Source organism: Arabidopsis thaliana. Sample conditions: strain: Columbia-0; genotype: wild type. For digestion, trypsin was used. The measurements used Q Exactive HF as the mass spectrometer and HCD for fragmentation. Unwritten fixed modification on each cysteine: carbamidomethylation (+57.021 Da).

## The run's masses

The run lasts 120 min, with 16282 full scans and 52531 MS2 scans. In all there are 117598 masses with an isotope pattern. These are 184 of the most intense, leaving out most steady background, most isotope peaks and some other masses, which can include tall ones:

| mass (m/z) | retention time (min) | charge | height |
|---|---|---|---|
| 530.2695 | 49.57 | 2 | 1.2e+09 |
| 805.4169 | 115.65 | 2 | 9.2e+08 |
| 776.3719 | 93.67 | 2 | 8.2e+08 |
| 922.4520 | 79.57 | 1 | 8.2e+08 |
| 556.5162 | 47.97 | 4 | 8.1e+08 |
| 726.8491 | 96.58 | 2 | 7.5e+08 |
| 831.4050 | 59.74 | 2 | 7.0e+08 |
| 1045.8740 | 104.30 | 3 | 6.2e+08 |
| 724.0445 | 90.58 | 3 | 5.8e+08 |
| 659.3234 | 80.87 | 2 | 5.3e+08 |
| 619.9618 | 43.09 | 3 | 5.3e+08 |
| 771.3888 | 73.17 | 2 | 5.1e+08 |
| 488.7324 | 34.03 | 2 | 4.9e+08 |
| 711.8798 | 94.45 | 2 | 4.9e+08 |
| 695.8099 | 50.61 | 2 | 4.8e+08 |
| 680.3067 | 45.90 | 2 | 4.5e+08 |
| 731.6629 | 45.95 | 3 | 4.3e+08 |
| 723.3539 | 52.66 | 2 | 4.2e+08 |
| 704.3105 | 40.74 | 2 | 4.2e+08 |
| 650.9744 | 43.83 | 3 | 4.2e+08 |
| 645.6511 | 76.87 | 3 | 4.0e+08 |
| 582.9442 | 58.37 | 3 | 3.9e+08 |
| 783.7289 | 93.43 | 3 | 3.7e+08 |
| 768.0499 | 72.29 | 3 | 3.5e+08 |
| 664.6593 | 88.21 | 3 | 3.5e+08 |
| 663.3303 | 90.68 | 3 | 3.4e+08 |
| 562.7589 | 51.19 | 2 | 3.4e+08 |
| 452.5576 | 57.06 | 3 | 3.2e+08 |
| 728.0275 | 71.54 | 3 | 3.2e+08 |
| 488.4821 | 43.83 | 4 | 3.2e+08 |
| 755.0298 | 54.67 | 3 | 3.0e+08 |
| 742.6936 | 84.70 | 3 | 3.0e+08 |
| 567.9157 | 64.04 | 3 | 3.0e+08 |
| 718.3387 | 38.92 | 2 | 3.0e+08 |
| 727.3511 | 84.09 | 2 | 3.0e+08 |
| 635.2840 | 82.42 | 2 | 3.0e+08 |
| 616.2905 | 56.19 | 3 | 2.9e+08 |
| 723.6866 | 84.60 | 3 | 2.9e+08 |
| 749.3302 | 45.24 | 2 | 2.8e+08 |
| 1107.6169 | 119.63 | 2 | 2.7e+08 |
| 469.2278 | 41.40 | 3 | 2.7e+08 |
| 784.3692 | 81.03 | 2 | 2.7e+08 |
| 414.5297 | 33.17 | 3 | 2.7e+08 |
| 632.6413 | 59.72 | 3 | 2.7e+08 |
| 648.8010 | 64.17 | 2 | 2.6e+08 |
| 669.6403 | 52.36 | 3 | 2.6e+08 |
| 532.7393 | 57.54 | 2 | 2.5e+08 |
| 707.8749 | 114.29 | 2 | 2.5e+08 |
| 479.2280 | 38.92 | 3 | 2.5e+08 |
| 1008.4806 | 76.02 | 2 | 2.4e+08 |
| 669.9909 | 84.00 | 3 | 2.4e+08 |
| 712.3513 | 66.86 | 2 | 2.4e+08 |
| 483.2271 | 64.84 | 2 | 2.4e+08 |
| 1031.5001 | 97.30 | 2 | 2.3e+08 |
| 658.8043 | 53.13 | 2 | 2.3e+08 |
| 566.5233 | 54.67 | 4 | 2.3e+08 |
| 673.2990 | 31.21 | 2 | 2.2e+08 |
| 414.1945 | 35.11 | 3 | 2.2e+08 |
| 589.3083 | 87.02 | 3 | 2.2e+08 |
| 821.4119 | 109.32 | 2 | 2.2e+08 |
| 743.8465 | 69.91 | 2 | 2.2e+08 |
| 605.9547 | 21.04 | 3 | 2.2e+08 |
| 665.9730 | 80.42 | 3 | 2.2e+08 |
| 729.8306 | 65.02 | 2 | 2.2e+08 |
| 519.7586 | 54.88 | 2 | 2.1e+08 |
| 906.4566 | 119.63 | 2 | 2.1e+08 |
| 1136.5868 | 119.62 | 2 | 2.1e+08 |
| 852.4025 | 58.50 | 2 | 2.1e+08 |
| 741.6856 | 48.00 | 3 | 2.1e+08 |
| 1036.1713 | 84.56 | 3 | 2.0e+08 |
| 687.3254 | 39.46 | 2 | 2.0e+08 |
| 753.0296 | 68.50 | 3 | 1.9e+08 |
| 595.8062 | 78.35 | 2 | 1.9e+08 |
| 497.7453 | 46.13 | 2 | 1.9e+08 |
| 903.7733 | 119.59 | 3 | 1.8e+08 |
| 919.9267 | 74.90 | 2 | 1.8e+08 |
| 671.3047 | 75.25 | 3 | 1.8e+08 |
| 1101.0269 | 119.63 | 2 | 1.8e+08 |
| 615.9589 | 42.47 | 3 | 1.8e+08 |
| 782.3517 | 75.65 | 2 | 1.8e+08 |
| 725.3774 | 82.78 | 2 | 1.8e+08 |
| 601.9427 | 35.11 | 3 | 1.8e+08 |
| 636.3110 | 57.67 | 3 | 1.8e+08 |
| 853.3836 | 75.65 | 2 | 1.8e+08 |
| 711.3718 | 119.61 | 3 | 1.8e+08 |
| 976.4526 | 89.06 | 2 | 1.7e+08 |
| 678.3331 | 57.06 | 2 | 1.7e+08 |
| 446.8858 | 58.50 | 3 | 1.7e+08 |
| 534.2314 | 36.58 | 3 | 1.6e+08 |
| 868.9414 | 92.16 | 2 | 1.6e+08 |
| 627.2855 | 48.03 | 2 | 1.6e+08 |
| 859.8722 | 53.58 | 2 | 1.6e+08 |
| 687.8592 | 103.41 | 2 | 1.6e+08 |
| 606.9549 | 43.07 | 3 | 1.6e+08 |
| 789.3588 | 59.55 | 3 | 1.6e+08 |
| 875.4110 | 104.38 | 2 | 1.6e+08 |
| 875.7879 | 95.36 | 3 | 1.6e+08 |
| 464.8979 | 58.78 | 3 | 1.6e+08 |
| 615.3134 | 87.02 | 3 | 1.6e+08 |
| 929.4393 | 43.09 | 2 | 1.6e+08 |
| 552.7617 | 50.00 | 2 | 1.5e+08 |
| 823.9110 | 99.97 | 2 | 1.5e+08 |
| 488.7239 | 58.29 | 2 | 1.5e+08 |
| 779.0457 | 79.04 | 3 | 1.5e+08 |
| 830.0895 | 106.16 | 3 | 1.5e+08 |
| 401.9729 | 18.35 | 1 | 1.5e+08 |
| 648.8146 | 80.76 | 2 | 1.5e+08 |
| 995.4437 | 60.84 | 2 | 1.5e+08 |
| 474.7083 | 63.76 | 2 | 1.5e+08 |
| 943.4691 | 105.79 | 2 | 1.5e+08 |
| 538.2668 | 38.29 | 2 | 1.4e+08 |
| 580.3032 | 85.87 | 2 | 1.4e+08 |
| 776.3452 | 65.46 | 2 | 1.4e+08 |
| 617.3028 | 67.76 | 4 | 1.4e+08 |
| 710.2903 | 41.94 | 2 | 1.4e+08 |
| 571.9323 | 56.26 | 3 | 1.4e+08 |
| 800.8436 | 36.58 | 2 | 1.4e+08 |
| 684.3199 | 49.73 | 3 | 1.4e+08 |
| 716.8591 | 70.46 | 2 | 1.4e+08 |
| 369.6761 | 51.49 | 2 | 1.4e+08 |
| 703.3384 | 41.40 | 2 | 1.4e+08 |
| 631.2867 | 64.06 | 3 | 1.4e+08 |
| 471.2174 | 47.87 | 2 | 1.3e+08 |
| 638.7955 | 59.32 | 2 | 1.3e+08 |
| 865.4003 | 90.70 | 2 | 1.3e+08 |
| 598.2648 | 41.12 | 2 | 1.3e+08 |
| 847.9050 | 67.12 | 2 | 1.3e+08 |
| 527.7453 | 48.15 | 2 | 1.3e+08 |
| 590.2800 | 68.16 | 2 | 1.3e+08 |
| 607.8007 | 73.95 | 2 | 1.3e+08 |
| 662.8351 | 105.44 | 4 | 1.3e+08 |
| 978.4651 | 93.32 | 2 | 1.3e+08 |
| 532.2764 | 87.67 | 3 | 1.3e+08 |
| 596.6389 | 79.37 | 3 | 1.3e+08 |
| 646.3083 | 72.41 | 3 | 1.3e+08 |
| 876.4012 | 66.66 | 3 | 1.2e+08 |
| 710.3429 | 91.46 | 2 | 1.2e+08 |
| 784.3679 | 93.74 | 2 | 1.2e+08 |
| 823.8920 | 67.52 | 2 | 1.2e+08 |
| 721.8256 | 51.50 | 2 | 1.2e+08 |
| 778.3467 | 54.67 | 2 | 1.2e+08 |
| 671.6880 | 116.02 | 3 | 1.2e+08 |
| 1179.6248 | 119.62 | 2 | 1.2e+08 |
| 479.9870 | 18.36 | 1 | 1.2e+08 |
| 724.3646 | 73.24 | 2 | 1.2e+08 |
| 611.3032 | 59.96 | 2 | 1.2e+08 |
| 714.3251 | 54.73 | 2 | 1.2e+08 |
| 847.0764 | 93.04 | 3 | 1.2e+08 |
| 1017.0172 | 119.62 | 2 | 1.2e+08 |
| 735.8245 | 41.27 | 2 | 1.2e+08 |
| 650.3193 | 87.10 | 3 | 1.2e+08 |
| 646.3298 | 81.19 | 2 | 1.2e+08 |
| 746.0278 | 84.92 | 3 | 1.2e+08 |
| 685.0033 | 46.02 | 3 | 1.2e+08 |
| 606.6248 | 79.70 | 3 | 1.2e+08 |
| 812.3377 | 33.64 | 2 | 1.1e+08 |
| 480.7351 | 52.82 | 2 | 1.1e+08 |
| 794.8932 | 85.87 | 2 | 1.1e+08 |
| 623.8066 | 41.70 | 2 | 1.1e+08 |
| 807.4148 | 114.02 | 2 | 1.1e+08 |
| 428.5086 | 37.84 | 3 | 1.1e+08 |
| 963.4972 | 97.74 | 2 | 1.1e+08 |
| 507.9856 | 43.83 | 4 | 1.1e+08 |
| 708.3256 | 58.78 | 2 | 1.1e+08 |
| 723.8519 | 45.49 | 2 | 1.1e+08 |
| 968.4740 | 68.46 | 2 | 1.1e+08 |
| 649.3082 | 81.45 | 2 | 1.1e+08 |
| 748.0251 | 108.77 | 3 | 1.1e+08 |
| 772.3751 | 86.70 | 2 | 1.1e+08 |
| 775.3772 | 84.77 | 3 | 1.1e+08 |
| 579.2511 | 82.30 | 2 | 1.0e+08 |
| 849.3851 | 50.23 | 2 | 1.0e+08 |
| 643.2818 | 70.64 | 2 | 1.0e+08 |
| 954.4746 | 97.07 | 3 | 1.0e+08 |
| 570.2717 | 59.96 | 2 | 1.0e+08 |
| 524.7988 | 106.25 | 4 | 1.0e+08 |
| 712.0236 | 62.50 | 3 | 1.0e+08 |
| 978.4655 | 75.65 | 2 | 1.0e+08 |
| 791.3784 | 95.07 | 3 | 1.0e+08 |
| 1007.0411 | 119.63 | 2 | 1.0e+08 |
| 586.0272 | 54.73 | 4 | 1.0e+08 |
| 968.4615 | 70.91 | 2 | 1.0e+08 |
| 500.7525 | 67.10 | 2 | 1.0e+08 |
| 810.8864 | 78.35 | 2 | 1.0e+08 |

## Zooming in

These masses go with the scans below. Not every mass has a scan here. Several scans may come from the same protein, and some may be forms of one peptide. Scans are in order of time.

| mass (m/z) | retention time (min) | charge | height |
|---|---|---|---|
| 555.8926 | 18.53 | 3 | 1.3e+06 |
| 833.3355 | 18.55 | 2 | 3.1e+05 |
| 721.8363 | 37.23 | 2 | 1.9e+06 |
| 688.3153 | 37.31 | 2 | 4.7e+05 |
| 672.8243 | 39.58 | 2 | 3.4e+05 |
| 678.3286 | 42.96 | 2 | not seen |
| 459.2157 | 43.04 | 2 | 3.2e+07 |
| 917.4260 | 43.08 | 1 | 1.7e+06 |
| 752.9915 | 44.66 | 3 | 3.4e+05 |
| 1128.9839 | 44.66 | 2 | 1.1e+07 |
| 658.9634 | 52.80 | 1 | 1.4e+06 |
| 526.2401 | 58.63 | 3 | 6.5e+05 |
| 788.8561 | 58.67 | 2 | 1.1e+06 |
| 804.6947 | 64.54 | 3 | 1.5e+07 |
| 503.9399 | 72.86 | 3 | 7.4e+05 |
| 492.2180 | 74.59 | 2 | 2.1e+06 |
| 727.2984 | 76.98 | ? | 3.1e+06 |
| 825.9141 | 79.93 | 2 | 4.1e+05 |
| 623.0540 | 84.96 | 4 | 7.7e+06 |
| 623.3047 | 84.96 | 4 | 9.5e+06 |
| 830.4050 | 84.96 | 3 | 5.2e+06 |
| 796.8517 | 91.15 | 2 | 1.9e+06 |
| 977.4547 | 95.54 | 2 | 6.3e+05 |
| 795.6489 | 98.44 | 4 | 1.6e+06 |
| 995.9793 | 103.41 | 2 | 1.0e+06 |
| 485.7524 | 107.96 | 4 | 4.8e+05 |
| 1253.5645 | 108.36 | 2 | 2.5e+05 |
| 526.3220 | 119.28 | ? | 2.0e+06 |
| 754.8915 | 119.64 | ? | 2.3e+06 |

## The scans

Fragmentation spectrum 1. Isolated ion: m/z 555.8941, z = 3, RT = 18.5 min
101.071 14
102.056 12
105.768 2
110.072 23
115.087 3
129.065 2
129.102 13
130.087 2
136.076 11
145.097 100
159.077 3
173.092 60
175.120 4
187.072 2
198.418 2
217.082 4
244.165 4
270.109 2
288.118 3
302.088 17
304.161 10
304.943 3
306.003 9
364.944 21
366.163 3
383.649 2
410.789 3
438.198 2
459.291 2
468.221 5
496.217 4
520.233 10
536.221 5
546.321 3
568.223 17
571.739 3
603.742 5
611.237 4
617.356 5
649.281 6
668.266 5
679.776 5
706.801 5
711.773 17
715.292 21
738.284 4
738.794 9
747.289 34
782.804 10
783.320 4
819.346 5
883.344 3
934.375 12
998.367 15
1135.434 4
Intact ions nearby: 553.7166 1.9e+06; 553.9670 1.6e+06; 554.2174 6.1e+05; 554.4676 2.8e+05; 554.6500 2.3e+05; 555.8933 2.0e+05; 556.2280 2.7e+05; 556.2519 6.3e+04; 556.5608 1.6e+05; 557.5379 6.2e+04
ID: TAASEAHDSM(ox)ESEER - very strong
Annotated peaks: 102.056 imm(E); 110.072 imm(H); 145.097 a2; 159.077 int(AS); 173.092 b2; 175.120 y1; 217.082 int(SE); 270.109 int(ASE-H2O); 288.118 int(ASE); 304.161 y2; 520.233 y4; 536.221 y9-CH4SO^2; 568.223 y9^2; 571.739 y10-CH4SO^2; 603.742 y10^2; 649.281 y5; 668.266 y11^2; 679.776 y12-CH4SO^2; 711.773 y12^2; 715.292 y13-CH4SO^2; 738.284 y13-H2O^2; 738.794 y13-NH3^2; 747.289 y13^2; 782.804 y14^2; 783.320 b8; 819.346 y7-CH4SO; 883.344 y7; 934.375 y8-CH4SO; 998.367 y8; 1135.434 y9

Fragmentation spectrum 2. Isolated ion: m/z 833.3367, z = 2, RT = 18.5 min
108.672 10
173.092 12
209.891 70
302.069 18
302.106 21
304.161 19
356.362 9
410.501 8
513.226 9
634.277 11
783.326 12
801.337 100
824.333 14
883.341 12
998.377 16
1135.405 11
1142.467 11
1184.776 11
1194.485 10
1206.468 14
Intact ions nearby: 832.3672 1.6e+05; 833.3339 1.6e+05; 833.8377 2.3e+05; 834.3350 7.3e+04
The same neutral mass as scan 1, at another charge and at about the same time. Recurring here: scan 1's b2, b8, y2, y7 and y8.
ID: TAASEAHDSM(ox)ESEER - strong
Annotated peaks: 173.092 b2; 304.161 y2; 513.226 b6-H2O; 783.326 b8; 801.337 p-CH4SO^2; 824.333 p-H2O^2; 883.341 y7; 998.377 y8; 1142.467 y10-CH4SO; 1206.468 y10

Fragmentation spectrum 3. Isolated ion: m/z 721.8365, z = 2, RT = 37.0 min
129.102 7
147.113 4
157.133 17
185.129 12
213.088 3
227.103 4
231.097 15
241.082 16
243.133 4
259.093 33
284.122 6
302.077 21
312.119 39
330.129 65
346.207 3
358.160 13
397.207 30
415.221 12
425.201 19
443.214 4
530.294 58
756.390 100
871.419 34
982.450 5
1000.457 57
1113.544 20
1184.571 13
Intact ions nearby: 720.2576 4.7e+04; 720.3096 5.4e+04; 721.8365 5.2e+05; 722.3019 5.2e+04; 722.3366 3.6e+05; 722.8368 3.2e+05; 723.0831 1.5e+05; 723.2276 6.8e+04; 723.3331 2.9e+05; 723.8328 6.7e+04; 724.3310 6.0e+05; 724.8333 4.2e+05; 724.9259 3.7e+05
ID: EEAIEDPEPSQAK - very strong
Annotated peaks: 129.102 y1-H2O; 147.113 y1; 157.133 int(AI-CO); 185.129 int(AI); 213.088 int(DP); 227.103 int(PE); 231.097 a2; 241.082 b2-H2O; 243.133 int(IE); 259.093 b2; 312.119 b3-H2O; 330.129 b3; 346.207 y3; 358.160 int(IED); 415.221 a4; 425.201 b4-H2O; 443.214 b4; 530.294 y5; 756.390 y7; 871.419 y8; 982.450 y9-H2O; 1000.457 y9; 1113.544 y10; 1184.571 y11

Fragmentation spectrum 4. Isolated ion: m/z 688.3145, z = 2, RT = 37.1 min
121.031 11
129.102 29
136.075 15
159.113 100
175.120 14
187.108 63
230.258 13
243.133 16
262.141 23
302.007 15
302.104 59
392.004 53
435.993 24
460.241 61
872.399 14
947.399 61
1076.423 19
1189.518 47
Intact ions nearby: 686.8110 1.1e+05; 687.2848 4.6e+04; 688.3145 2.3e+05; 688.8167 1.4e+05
ID: SVLENDEEPTKD - strong
Annotated peaks: 159.113 a2; 187.108 b2; 243.133 int(LE); 262.141 y2; 460.241 y4; 947.399 y8; 1076.423 y9; 1189.518 y10

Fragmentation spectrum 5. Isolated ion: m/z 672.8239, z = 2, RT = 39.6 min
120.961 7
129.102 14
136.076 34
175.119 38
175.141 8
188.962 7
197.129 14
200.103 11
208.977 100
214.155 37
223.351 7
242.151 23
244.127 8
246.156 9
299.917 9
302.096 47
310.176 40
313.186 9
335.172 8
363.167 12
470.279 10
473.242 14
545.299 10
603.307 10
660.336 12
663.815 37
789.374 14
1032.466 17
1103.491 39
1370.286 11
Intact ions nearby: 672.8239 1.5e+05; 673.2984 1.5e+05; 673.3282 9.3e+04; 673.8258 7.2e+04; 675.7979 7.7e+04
ID: QLANEEDEQLR - very strong
Annotated peaks: 175.119 y1; 214.155 a2; 242.151 b2; 313.186 b3; 545.299 y4; 660.336 y5; 663.815 p-H2O^2; 789.374 y6; 1032.466 y8; 1103.491 y9

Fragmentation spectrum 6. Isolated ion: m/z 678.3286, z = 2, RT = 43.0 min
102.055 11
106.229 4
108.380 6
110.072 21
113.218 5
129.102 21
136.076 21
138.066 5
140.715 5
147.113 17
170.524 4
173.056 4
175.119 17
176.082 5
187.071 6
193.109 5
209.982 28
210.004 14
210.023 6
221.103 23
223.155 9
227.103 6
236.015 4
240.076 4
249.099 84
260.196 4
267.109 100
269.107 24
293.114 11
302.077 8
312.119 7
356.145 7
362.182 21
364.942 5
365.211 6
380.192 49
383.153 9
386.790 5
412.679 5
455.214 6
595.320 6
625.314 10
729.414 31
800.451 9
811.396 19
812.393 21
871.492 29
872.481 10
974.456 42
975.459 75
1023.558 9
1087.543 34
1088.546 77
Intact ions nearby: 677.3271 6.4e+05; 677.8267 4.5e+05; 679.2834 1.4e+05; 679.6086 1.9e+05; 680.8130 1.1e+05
ID: EHIYSEGYTVR selected as M+2 - very strong
Annotated peaks: 102.055 a1; 110.072 imm(H); 136.076 imm(Y); 175.119 y1; 187.071 int(EG); 249.099 b2-H2O; 267.109 b2; 362.182 b3-H2O; 380.192 b3; 595.320 y5; 811.396 y7; 812.393 y7+i; 974.456 y8; 975.459 y8+i; 1087.543 y9; 1088.546 y9+i

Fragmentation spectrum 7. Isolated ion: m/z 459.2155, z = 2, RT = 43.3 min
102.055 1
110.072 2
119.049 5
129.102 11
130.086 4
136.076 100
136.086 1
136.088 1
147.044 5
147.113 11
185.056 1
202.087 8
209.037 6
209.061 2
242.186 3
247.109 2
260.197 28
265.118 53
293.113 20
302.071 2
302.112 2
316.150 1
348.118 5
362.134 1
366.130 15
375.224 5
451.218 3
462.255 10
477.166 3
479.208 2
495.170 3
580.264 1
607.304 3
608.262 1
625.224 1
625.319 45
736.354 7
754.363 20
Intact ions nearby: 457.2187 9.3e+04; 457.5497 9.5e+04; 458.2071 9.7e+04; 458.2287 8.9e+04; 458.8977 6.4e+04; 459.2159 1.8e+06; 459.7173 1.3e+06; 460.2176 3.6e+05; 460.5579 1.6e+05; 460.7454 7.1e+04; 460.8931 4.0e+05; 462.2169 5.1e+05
ID: YEYSDLK - very strong
Annotated peaks: 102.055 imm(E); 129.102 y1-H2O; 130.086 y1-NH3; 136.076 imm(Y); 147.113 y1; 242.186 y2-H2O; 260.197 y2; 265.118 a2; 293.113 b2; 316.150 int(SDL); 348.118 int(YSD-H2O); 366.130 int(YSD); 375.224 y3; 462.255 y4; 495.170 int(EYSD); 607.304 y5-H2O; 625.319 y5; 736.354 y6-H2O; 754.363 y6

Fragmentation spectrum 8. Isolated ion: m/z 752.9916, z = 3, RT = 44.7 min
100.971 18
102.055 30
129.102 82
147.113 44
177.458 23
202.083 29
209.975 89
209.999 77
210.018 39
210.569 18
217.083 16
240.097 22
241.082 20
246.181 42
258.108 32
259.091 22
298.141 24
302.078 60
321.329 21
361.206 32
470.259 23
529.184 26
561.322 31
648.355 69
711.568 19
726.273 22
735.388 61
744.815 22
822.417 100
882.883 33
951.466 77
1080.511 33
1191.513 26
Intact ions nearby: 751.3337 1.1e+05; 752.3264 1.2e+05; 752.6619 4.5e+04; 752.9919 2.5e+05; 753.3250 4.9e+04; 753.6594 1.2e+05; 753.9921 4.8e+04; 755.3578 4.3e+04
ID: SNSDAASESAEQEESSSSIDVK - strong
Annotated peaks: 102.055 imm(E); 129.102 y1-H2O; 147.113 y1; 202.083 b2; 217.083 int(SE); 240.097 int(EQ-H2O); 241.082 int(EE-H2O); 246.181 y2; 258.108 int(EQ); 259.091 int(EE); 361.206 y3; 529.184 b6-NH3; 561.322 y5; 648.355 y6; 735.388 y7; 822.417 y8; 882.883 y17-H2O^2; 951.466 y9; 1080.511 y10

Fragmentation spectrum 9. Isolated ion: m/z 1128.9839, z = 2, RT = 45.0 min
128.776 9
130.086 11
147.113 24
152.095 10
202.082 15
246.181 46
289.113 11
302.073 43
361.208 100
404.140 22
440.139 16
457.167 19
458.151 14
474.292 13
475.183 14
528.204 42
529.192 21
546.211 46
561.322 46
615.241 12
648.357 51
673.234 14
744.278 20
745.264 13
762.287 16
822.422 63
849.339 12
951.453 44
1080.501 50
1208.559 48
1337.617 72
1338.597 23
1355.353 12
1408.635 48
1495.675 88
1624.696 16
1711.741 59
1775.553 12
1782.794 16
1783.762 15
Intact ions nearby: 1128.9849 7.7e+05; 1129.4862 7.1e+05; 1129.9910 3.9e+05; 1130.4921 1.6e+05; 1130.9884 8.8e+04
The same neutral mass as scan 8, at another charge and at about the same time. Recurring here: that scan's y1, y2, y3, y5, y6, y8, y9 and y10.
ID: SNSDAASESAEQEESSSSIDVK - very strong
Annotated peaks: 130.086 y1-NH3; 147.113 y1; 202.082 b2; 246.181 y2; 289.113 b3; 361.208 y3; 404.140 b4; 457.167 b5-H2O; 458.151 b5-NH3; 474.292 y4; 475.183 b5; 528.204 b6-H2O; 529.192 b6-NH3; 546.211 b6; 561.322 y5; 615.241 b7-H2O; 648.357 y6; 744.278 b8-H2O; 745.264 b8-NH3; 762.287 b8; 822.422 y8; 951.453 y9; 1080.501 y10; 1208.559 y11; 1337.617 y12; 1408.635 y13; 1495.675 y14; 1624.696 y15; 1711.741 y16; 1782.794 y17

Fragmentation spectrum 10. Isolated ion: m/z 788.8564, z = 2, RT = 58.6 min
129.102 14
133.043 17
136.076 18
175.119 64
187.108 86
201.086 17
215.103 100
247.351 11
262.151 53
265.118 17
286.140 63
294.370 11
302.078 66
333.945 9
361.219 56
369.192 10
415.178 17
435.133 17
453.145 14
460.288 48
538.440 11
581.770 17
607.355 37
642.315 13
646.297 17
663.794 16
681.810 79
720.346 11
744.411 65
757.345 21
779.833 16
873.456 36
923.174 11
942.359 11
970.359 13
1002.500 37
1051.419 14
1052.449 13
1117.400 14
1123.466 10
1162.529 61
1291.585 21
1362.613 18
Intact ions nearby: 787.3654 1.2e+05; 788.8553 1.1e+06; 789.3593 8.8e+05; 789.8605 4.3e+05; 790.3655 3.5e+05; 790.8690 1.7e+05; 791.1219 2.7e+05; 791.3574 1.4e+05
ID: DVAECEEHFVVSR - very strong
Annotated peaks: 133.043 imm(C(cam)); 175.119 y1; 187.108 a2; 201.086 int(AE); 215.103 b2; 262.151 y2; 286.140 b3; 361.219 y3; 415.178 b4; 460.288 y4; 581.770 y9^2; 607.355 y5; 646.297 y10^2; 681.810 y11^2; 744.411 y6; 873.456 y7; 942.359 a8; 970.359 b8; 1002.500 y8; 1162.529 y9; 1291.585 y10; 1362.613 y11

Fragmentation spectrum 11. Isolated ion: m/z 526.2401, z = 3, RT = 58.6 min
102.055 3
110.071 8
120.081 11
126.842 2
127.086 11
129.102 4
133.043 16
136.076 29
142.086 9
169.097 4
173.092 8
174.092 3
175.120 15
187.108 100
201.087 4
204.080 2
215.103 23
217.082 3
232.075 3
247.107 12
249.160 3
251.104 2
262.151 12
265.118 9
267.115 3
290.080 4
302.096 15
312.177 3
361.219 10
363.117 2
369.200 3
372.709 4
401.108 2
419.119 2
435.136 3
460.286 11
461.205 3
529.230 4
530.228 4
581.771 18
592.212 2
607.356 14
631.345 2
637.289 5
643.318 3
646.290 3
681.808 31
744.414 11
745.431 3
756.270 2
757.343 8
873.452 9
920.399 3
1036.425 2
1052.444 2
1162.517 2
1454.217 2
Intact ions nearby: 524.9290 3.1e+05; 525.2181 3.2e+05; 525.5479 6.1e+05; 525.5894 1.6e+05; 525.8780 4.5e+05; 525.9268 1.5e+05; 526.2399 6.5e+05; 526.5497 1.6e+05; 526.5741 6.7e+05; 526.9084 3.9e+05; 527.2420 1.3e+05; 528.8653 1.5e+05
Same neutral mass as scan 10, at another charge and at about the same time. Shared peaks include that scan's y4, y5, y6, y7, y9, y9^2, y10^2 and y11^2.
ID: DVAECEEHFVVSR - very strong
Annotated peaks: 102.055 imm(E); 110.071 imm(H); 120.081 imm(F); 133.043 imm(C(cam)); 173.092 int(AE-CO); 175.120 y1; 187.108 a2; 201.087 int(AE); 215.103 b2; 262.151 y2; 290.080 int(EC); 361.219 y3; 372.709 y6^2; 460.286 y4; 581.771 y9^2; 607.356 y5; 637.289 y10-H2O^2; 646.290 y10^2; 681.808 y11^2; 744.414 y6; 873.452 y7; 1162.517 y9
Likely interfering peptide: EYCAMYDICGHR (3+), giving 312.177 y2; 369.200 y3; 529.230 y4; 757.343 y6; 920.399 y7

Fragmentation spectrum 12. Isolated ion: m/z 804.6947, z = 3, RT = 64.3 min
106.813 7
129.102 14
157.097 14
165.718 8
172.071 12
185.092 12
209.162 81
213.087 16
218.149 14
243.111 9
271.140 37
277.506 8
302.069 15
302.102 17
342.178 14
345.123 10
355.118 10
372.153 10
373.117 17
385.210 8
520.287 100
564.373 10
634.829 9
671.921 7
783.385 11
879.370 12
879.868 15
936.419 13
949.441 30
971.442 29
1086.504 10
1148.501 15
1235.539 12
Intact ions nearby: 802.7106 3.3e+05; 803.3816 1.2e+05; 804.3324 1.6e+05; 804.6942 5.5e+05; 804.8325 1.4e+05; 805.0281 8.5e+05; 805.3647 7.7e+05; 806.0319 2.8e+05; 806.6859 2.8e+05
ID: VGNAEALNCYYAHGEQDPTFR - strong
Annotated peaks: 129.102 a2; 157.097 b2; 172.071 int(GN); 185.092 int(DP-CO); 213.087 int(DP); 243.111 int(GNA); 271.140 b3; 342.178 b4; 372.153 int(GNAE); 385.210 int(AEAL); 520.287 y4; 879.370 y14^2; 879.868 y14^2+i; 949.441 y8; 971.442 y16^2; 1086.504 y9; 1148.501 y20-NH3^2

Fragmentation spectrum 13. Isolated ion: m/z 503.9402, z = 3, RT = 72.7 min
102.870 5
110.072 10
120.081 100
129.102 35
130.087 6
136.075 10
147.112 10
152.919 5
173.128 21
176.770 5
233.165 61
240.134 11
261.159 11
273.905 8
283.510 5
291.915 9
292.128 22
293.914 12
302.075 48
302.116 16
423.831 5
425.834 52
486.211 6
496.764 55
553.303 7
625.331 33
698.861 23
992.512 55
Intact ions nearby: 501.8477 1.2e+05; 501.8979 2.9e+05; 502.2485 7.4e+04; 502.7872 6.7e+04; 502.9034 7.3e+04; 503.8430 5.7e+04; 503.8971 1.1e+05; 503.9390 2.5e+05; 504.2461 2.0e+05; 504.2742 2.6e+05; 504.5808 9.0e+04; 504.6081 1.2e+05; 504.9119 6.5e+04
ID: IFGSLPFSRPSSSK - strong
Annotated peaks: 120.081 imm(F); 129.102 y1-H2O; 130.087 y1-NH3; 147.112 y1; 233.165 a2; 261.159 b2; 292.128 int(FGS); 496.764 y9^2; 553.303 y10^2; 625.331 y12^2; 698.861 y13^2; 992.512 y9

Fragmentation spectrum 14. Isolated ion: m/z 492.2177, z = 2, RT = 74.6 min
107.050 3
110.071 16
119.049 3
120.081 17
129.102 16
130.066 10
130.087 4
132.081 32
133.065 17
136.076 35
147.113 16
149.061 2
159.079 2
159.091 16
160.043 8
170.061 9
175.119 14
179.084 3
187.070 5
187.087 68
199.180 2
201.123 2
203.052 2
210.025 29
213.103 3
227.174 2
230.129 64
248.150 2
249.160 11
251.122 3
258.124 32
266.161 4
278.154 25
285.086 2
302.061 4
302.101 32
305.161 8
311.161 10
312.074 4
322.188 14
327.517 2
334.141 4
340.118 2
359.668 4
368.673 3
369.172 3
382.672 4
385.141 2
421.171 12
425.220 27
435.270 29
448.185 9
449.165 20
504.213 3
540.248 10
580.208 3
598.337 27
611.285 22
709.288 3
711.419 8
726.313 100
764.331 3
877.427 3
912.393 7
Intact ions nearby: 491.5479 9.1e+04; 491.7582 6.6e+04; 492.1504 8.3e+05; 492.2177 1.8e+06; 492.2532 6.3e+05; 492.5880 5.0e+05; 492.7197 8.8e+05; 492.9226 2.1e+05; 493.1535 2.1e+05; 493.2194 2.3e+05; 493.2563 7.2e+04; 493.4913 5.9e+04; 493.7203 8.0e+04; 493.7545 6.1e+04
ID: AWDADFMK - very strong
Annotated peaks: 120.081 imm(F); 129.102 y1-H2O; 130.087 y1-NH3; 147.113 y1; 159.091 imm(W); 187.070 int(DA); 230.129 a2; 258.124 b2; 278.154 y2; 334.141 int(ADF); 425.220 y3; 448.185 y7-NH3^2; 449.165 int(DADF); 540.248 y4; 611.285 y5; 709.288 y6-NH3; 726.313 y6; 912.393 y7

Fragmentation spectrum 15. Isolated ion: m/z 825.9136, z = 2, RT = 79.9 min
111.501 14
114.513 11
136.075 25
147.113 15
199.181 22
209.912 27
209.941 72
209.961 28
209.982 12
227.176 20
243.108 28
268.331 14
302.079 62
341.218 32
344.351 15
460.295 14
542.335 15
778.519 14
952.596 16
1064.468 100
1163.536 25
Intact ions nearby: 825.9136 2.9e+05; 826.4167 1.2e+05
ID: LLNFVSEEQLDESK - strong
Annotated peaks: 147.113 y1; 199.181 a2; 227.176 b2; 341.218 b3; 1064.468 y9; 1163.536 y10

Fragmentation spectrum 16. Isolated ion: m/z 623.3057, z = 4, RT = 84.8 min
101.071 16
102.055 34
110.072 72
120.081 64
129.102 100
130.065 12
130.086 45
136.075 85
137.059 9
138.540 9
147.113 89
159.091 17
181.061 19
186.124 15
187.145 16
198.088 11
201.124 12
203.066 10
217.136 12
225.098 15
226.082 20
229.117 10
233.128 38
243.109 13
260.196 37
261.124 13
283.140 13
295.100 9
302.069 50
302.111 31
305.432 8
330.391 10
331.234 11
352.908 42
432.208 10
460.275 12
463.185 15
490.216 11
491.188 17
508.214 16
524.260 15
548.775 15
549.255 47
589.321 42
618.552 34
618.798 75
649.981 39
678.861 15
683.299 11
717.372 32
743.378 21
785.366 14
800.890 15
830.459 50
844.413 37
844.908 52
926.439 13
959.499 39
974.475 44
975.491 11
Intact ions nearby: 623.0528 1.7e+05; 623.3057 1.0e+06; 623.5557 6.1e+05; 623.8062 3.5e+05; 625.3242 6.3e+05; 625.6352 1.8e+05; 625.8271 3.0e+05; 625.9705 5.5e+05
ID: QNNGKPYSDELFHELQEEAIK selected as M+1 - strong
Annotated peaks: 101.071 a1; 102.055 imm(E); 110.072 imm(H); 120.081 imm(F); 129.102 y1-H2O; 130.086 y1-NH3; 136.075 imm(Y); 147.113 y1; 186.124 int(GK); 203.066 int(SD); 225.098 b2-H2O; 226.082 b2-NH3; 233.128 int(PY-CO); 243.109 b2; 260.196 y2; 261.124 int(PY); 331.234 y3; 460.275 y4; 463.185 int(PYSD); 524.260 b5-H2O; 548.775 y9^2; 589.321 y5; 618.552 p-H2O^4; 618.798 p-NH3^4; 649.981 y16^3; 678.861 y11^2; 717.372 y6; 743.378 y12^2; 785.366 b7-NH3; 800.890 y13^2; 830.459 y7; 844.413 y14^2; 844.908 y14^2+i; 959.499 y8; 974.475 y16^2

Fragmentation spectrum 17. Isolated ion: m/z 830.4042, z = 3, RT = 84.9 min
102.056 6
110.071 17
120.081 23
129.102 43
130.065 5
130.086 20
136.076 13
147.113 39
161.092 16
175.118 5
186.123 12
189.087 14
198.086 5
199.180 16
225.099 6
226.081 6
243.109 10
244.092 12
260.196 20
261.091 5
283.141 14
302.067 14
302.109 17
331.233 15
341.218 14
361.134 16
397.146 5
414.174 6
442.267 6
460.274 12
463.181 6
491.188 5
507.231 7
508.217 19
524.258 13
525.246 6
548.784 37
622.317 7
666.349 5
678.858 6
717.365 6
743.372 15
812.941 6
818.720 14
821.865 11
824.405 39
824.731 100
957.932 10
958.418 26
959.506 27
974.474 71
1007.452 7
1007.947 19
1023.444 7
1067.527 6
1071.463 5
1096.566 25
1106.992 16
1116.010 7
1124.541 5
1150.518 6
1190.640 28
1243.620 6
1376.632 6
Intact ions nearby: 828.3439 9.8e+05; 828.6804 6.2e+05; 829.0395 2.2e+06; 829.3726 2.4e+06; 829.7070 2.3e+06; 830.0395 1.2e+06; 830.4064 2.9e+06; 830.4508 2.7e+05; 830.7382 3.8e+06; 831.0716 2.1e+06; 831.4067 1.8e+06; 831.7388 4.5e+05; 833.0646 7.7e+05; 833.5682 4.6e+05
ID: QNNGKPYSDELFHELQEEAIK - very strong
Annotated peaks: 102.056 imm(E); 110.071 imm(H); 120.081 imm(F); 129.102 y1-H2O; 130.086 y1-NH3; 136.076 imm(Y); 147.113 y1; 186.123 int(GK); 225.099 b2-H2O; 226.081 b2-NH3; 243.109 b2; 260.196 y2; 331.233 y3; 397.146 b4-NH3; 414.174 b4; 442.267 y4-H2O; 460.274 y4; 463.181 int(PYSD); 524.258 b5-H2O; 525.246 b5-NH3; 548.784 y9^2; 622.317 y10^2; 678.858 y11^2; 717.365 y6; 743.372 y12^2; 821.865 b14-NH3^2; 824.405 p-H2O^3; 824.731 p-NH3^3; 959.506 y8; 974.474 y16^2; 1071.463 b18-NH3^2; 1096.566 y9; 1106.992 b19-NH3^2; 1243.620 y10; 1376.632 b12-NH3

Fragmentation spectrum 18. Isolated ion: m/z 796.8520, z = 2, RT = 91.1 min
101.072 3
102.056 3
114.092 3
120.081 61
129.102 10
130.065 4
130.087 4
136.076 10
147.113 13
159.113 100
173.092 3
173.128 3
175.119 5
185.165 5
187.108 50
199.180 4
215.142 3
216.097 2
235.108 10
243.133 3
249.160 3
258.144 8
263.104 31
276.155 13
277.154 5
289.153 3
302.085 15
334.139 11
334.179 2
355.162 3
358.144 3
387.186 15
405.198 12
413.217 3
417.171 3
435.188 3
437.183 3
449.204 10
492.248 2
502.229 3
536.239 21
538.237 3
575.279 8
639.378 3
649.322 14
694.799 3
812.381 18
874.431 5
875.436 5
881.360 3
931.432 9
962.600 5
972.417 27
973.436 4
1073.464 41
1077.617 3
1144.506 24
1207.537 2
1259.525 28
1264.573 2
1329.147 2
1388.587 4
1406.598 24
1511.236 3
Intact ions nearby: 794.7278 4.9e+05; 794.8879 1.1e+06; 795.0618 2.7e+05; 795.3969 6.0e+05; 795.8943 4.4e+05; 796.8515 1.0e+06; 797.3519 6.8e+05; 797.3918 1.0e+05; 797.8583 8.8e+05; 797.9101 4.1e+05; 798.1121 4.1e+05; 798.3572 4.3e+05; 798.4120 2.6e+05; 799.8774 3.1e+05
ID: SVFDATCYLMEEK - very strong
Annotated peaks: 102.056 imm(E); 120.081 imm(F); 129.102 y1-H2O; 130.087 y1-NH3; 136.076 imm(Y); 147.113 y1; 159.113 a2; 173.092 int(AT); 187.108 b2; 235.108 int(FD-CO); 249.160 int(YL-CO); 258.144 y2-H2O; 263.104 int(FD); 276.155 y2; 277.154 int(YL); 334.139 int(FDA); 334.179 b3; 387.186 y3-H2O; 405.198 y3; 435.188 int(FDAT); 437.183 int(CYL); 449.204 b4; 502.229 b5-H2O; 536.239 y4; 538.237 int(TCYL); 649.322 y5; 694.799 y11-H2O^2; 812.381 y6; 972.417 y7; 1073.464 y8; 1144.506 y9; 1259.525 y10; 1388.587 y11-H2O; 1406.598 y11

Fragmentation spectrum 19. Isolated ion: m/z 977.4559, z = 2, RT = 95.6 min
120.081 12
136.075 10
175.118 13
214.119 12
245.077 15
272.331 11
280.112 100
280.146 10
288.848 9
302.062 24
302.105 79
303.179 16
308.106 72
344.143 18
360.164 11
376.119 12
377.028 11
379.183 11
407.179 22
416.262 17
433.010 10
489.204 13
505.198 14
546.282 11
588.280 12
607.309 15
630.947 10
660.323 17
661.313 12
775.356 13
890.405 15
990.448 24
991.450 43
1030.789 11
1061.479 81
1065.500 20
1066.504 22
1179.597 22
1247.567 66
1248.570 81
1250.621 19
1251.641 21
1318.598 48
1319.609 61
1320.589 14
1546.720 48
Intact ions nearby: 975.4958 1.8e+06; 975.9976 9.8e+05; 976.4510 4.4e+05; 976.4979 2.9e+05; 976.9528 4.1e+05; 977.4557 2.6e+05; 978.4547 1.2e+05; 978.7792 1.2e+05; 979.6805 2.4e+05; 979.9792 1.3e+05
ID: no confident match
A peptide near this m/z would explain some peaks: CFVGGLAWATNDEDLQR (2+), giving 175.118 y1; 303.179 y2; 308.106 b2; 416.262 y3; 775.356 y6; 990.448 y8; 1061.479 y9; 1247.567 y10; 1318.598 y11

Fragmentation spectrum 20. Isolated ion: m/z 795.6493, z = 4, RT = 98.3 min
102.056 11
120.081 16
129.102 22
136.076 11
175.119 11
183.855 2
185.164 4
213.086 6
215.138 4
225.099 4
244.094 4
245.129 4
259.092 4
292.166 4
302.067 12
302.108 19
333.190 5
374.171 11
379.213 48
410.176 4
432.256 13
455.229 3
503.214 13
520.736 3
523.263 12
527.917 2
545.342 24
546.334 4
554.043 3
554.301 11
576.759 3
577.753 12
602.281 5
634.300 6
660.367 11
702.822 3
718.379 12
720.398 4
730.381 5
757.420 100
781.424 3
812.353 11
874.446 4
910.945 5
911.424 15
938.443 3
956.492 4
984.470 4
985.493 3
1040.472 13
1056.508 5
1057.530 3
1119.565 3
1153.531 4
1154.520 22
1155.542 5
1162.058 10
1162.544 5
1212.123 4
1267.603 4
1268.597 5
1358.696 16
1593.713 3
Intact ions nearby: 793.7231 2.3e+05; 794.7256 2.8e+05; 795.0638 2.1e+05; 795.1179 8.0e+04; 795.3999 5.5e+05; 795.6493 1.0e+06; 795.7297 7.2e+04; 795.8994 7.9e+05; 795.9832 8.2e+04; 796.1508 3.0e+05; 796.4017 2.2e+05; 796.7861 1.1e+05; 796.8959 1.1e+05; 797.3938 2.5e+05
ID: SHGQISSDVENIYYKVPFEEVPDLVASR selected as M+1 - very strong
Annotated peaks: 102.056 imm(E); 120.081 imm(F); 136.076 imm(Y); 175.119 y1; 213.086 int(PD); 225.099 b2; 244.094 int(EN); 245.129 int(PF); 259.092 int(EE); 292.166 int(YK); 333.190 y3; 374.171 int(PFE); 379.213 y7^2; 410.176 b4; 432.256 y4; 455.229 int(YYK); 503.214 int(PFEE); 520.736 b10^2; 523.263 b5; 545.342 y5; 554.301 int(YYKV); 577.753 b11^2; 602.281 int(PFEEV); 634.300 b12^2; 660.367 y6; 757.420 y7; 812.353 b8; 910.945 b16^2; 911.424 b9; 956.492 y16^2; 985.493 y26^3; 1040.472 b10; 1153.531 b20-NH3^2; 1154.520 b11; 1162.058 b20^2; 1267.603 b12; 1268.597 b12+i; 1358.696 y12; 1593.713 b14

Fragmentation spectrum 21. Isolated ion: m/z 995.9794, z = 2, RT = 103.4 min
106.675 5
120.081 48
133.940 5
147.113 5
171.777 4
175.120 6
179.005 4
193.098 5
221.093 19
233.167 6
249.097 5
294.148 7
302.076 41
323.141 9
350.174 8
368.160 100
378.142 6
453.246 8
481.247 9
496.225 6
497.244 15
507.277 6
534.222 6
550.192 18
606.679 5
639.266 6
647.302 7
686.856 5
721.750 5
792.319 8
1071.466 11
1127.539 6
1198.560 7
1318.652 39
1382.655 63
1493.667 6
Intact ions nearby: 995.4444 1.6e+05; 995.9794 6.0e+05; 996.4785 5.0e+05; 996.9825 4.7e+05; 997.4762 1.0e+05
ID: GYFIQPTIFADVTEDM(ox)K - very strong
Annotated peaks: 120.081 imm(F); 147.113 y1; 193.098 a2; 221.093 b2; 294.148 y2; 368.160 b3; 481.247 b4; 639.266 y5; 1071.466 y9; 1318.652 y12-CH4SO; 1382.655 y12

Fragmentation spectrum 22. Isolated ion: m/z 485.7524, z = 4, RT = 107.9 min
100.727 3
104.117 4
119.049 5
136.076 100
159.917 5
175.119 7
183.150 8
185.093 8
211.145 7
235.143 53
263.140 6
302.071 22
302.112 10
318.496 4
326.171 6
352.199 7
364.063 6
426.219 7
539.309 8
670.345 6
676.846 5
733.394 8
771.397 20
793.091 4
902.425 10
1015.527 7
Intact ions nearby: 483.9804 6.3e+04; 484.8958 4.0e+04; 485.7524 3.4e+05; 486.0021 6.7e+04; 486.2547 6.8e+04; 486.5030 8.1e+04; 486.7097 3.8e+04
ID: YVDPLVTHLMTMLNHR - very strong
Annotated peaks: 136.076 imm(Y); 175.119 y1; 183.150 int(PL-CO); 211.145 int(PL); 235.143 a2; 263.140 b2; 326.171 int(DPL); 352.199 int(THL); 426.219 y3; 539.309 y4; 670.345 y5; 676.846 y11^2; 733.394 y12^2; 771.397 y6; 902.425 y7; 1015.527 y8

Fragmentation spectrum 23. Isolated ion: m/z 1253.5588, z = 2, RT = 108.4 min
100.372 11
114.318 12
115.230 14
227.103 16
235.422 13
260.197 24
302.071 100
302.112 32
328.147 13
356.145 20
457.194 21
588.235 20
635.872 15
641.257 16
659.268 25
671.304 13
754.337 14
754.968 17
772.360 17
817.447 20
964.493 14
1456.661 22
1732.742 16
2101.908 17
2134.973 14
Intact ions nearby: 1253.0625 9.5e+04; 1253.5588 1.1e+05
ID: TPEEMALNYECAMFGDSQAVLK selected as M+2 - moderate; TPEEMALN(deam)YECAMFGDSQAVLK selected as M+1 - very weak
Annotated peaks (best match): 260.197 y2; 328.147 b3; 356.145 int(PEE); 457.194 b4; 588.235 b5; 641.257 b6-H2O; 659.268 b6; 671.304 int(PEEMAL); 754.337 b7-H2O; 772.360 b7; 817.447 y8; 964.493 y9; 1732.742 y15

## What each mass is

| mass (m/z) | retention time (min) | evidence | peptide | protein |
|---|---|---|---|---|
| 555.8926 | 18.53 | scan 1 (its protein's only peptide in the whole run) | TAASEAHDSM(ox)ESEER | RRM domain-containing protein (A0A5S9XK88) (rests on one peptide) |
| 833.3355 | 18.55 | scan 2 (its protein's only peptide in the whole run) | TAASEAHDSM(ox)ESEER | RRM domain-containing protein (A0A5S9XK88) (rests on one peptide) |
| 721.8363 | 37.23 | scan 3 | EEAIEDPEPSQAK | DUF7081 domain-containing protein (A0A5S9XF08) |
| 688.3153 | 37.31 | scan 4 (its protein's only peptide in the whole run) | SVLENDEEPTKD | N-alpha-acetyltransferase 40 (F4IAQ4) (rests on one peptide) |
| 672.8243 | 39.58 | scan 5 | QLANEEDEQLR | T17J13.100 |
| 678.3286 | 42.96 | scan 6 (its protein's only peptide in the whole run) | EHIYSEGYTVR selected as M+2 | hypothetical protein (A0A7G2F1N4) (rests on one peptide) |
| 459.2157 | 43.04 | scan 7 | YEYSDLK | DUF7081 domain-containing protein (A0A5S9XF08) |
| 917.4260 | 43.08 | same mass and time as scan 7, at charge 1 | YEYSDLK | DUF7081 domain-containing protein (A0A5S9XF08) |
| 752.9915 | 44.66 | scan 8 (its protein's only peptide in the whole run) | SNSDAASESAEQEESSSSIDVK | F4D11.190 (rests on one peptide) |
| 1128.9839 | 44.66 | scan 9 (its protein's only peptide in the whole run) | SNSDAASESAEQEESSSSIDVK | F4D11.190 (rests on one peptide) |
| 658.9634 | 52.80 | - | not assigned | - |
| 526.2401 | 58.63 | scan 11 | DVAECEEHFVVSR | ECA1 |
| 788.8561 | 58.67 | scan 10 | DVAECEEHFVVSR | ECA1 |
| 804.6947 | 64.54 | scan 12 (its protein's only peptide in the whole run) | VGNAEALNCYYAHGEQDPTFR | hypothetical protein (A0A7G2E748) (rests on one peptide) |
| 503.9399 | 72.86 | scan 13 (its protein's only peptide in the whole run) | IFGSLPFSRPSSSK | Uncharacterized protein At5g13310 (Q9LYU5) (rests on one peptide) |
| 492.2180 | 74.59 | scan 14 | AWDADFMK | SKP1A |
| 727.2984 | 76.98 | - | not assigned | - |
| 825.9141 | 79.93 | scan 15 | LLNFVSEEQLDESK | T17J13.100 |
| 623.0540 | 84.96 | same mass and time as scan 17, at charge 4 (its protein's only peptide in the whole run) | QNNGKPYSDELFHELQEEAIK | IAN9 (rests on one peptide) |
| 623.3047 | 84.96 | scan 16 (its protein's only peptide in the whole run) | QNNGKPYSDELFHELQEEAIK selected as M+1 | IAN9 (rests on one peptide) |
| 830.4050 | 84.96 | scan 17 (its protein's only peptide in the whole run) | QNNGKPYSDELFHELQEEAIK | IAN9 (rests on one peptide) |
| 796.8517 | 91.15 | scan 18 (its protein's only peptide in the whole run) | SVFDATCYLMEEK | LKR/SDH (rests on one peptide) |
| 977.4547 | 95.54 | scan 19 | not assigned | - |
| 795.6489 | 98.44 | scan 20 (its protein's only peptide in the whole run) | SHGQISSDVENIYYKVPFEEVPDLVASR selected as M+1 | hypothetical protein (A0A7G2E748) (rests on one peptide) |
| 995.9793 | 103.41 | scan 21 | GYFIQPTIFADVTEDM(ox)K | ALDH2C4 |
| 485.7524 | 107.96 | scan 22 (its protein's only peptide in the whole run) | YVDPLVTHLMTMLNHR | At1g63210 (rests on one peptide) |
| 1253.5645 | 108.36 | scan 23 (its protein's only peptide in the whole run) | TPEEMALNYECAMFGDSQAVLK selected as M+2 (uncertain) | At1g63210 (rests on one peptide) |
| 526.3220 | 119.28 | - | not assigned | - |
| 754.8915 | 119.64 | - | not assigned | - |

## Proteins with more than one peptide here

- Scans 3 and 7: 2 peptides of DUF7081 domain-containing protein (At3g22520, A0A5S9XF08). These scans cover residues 68-80 and 492-498 of its 600 residues.
- Scans 5 and 15: 2 peptides of Uncharacterized protein T17J13.100 (T17J13.100, Q9M1R0). These scans cover residues 11-24 and 117-127 of its 241 residues.
- Scans 12 and 20: 2 peptides of hypothetical protein (AT9943_LOCUS4850, A0A7G2E748). These scans cover residues 161-188 and 550-570 of its 1450 residues.
- Scans 22 and 23: 2 peptides of Transcription elongation factor SPT6-like (At1g63210, Q9CAM1). These scans cover residues 431-452 and 1222-1237 of its 1322 residues.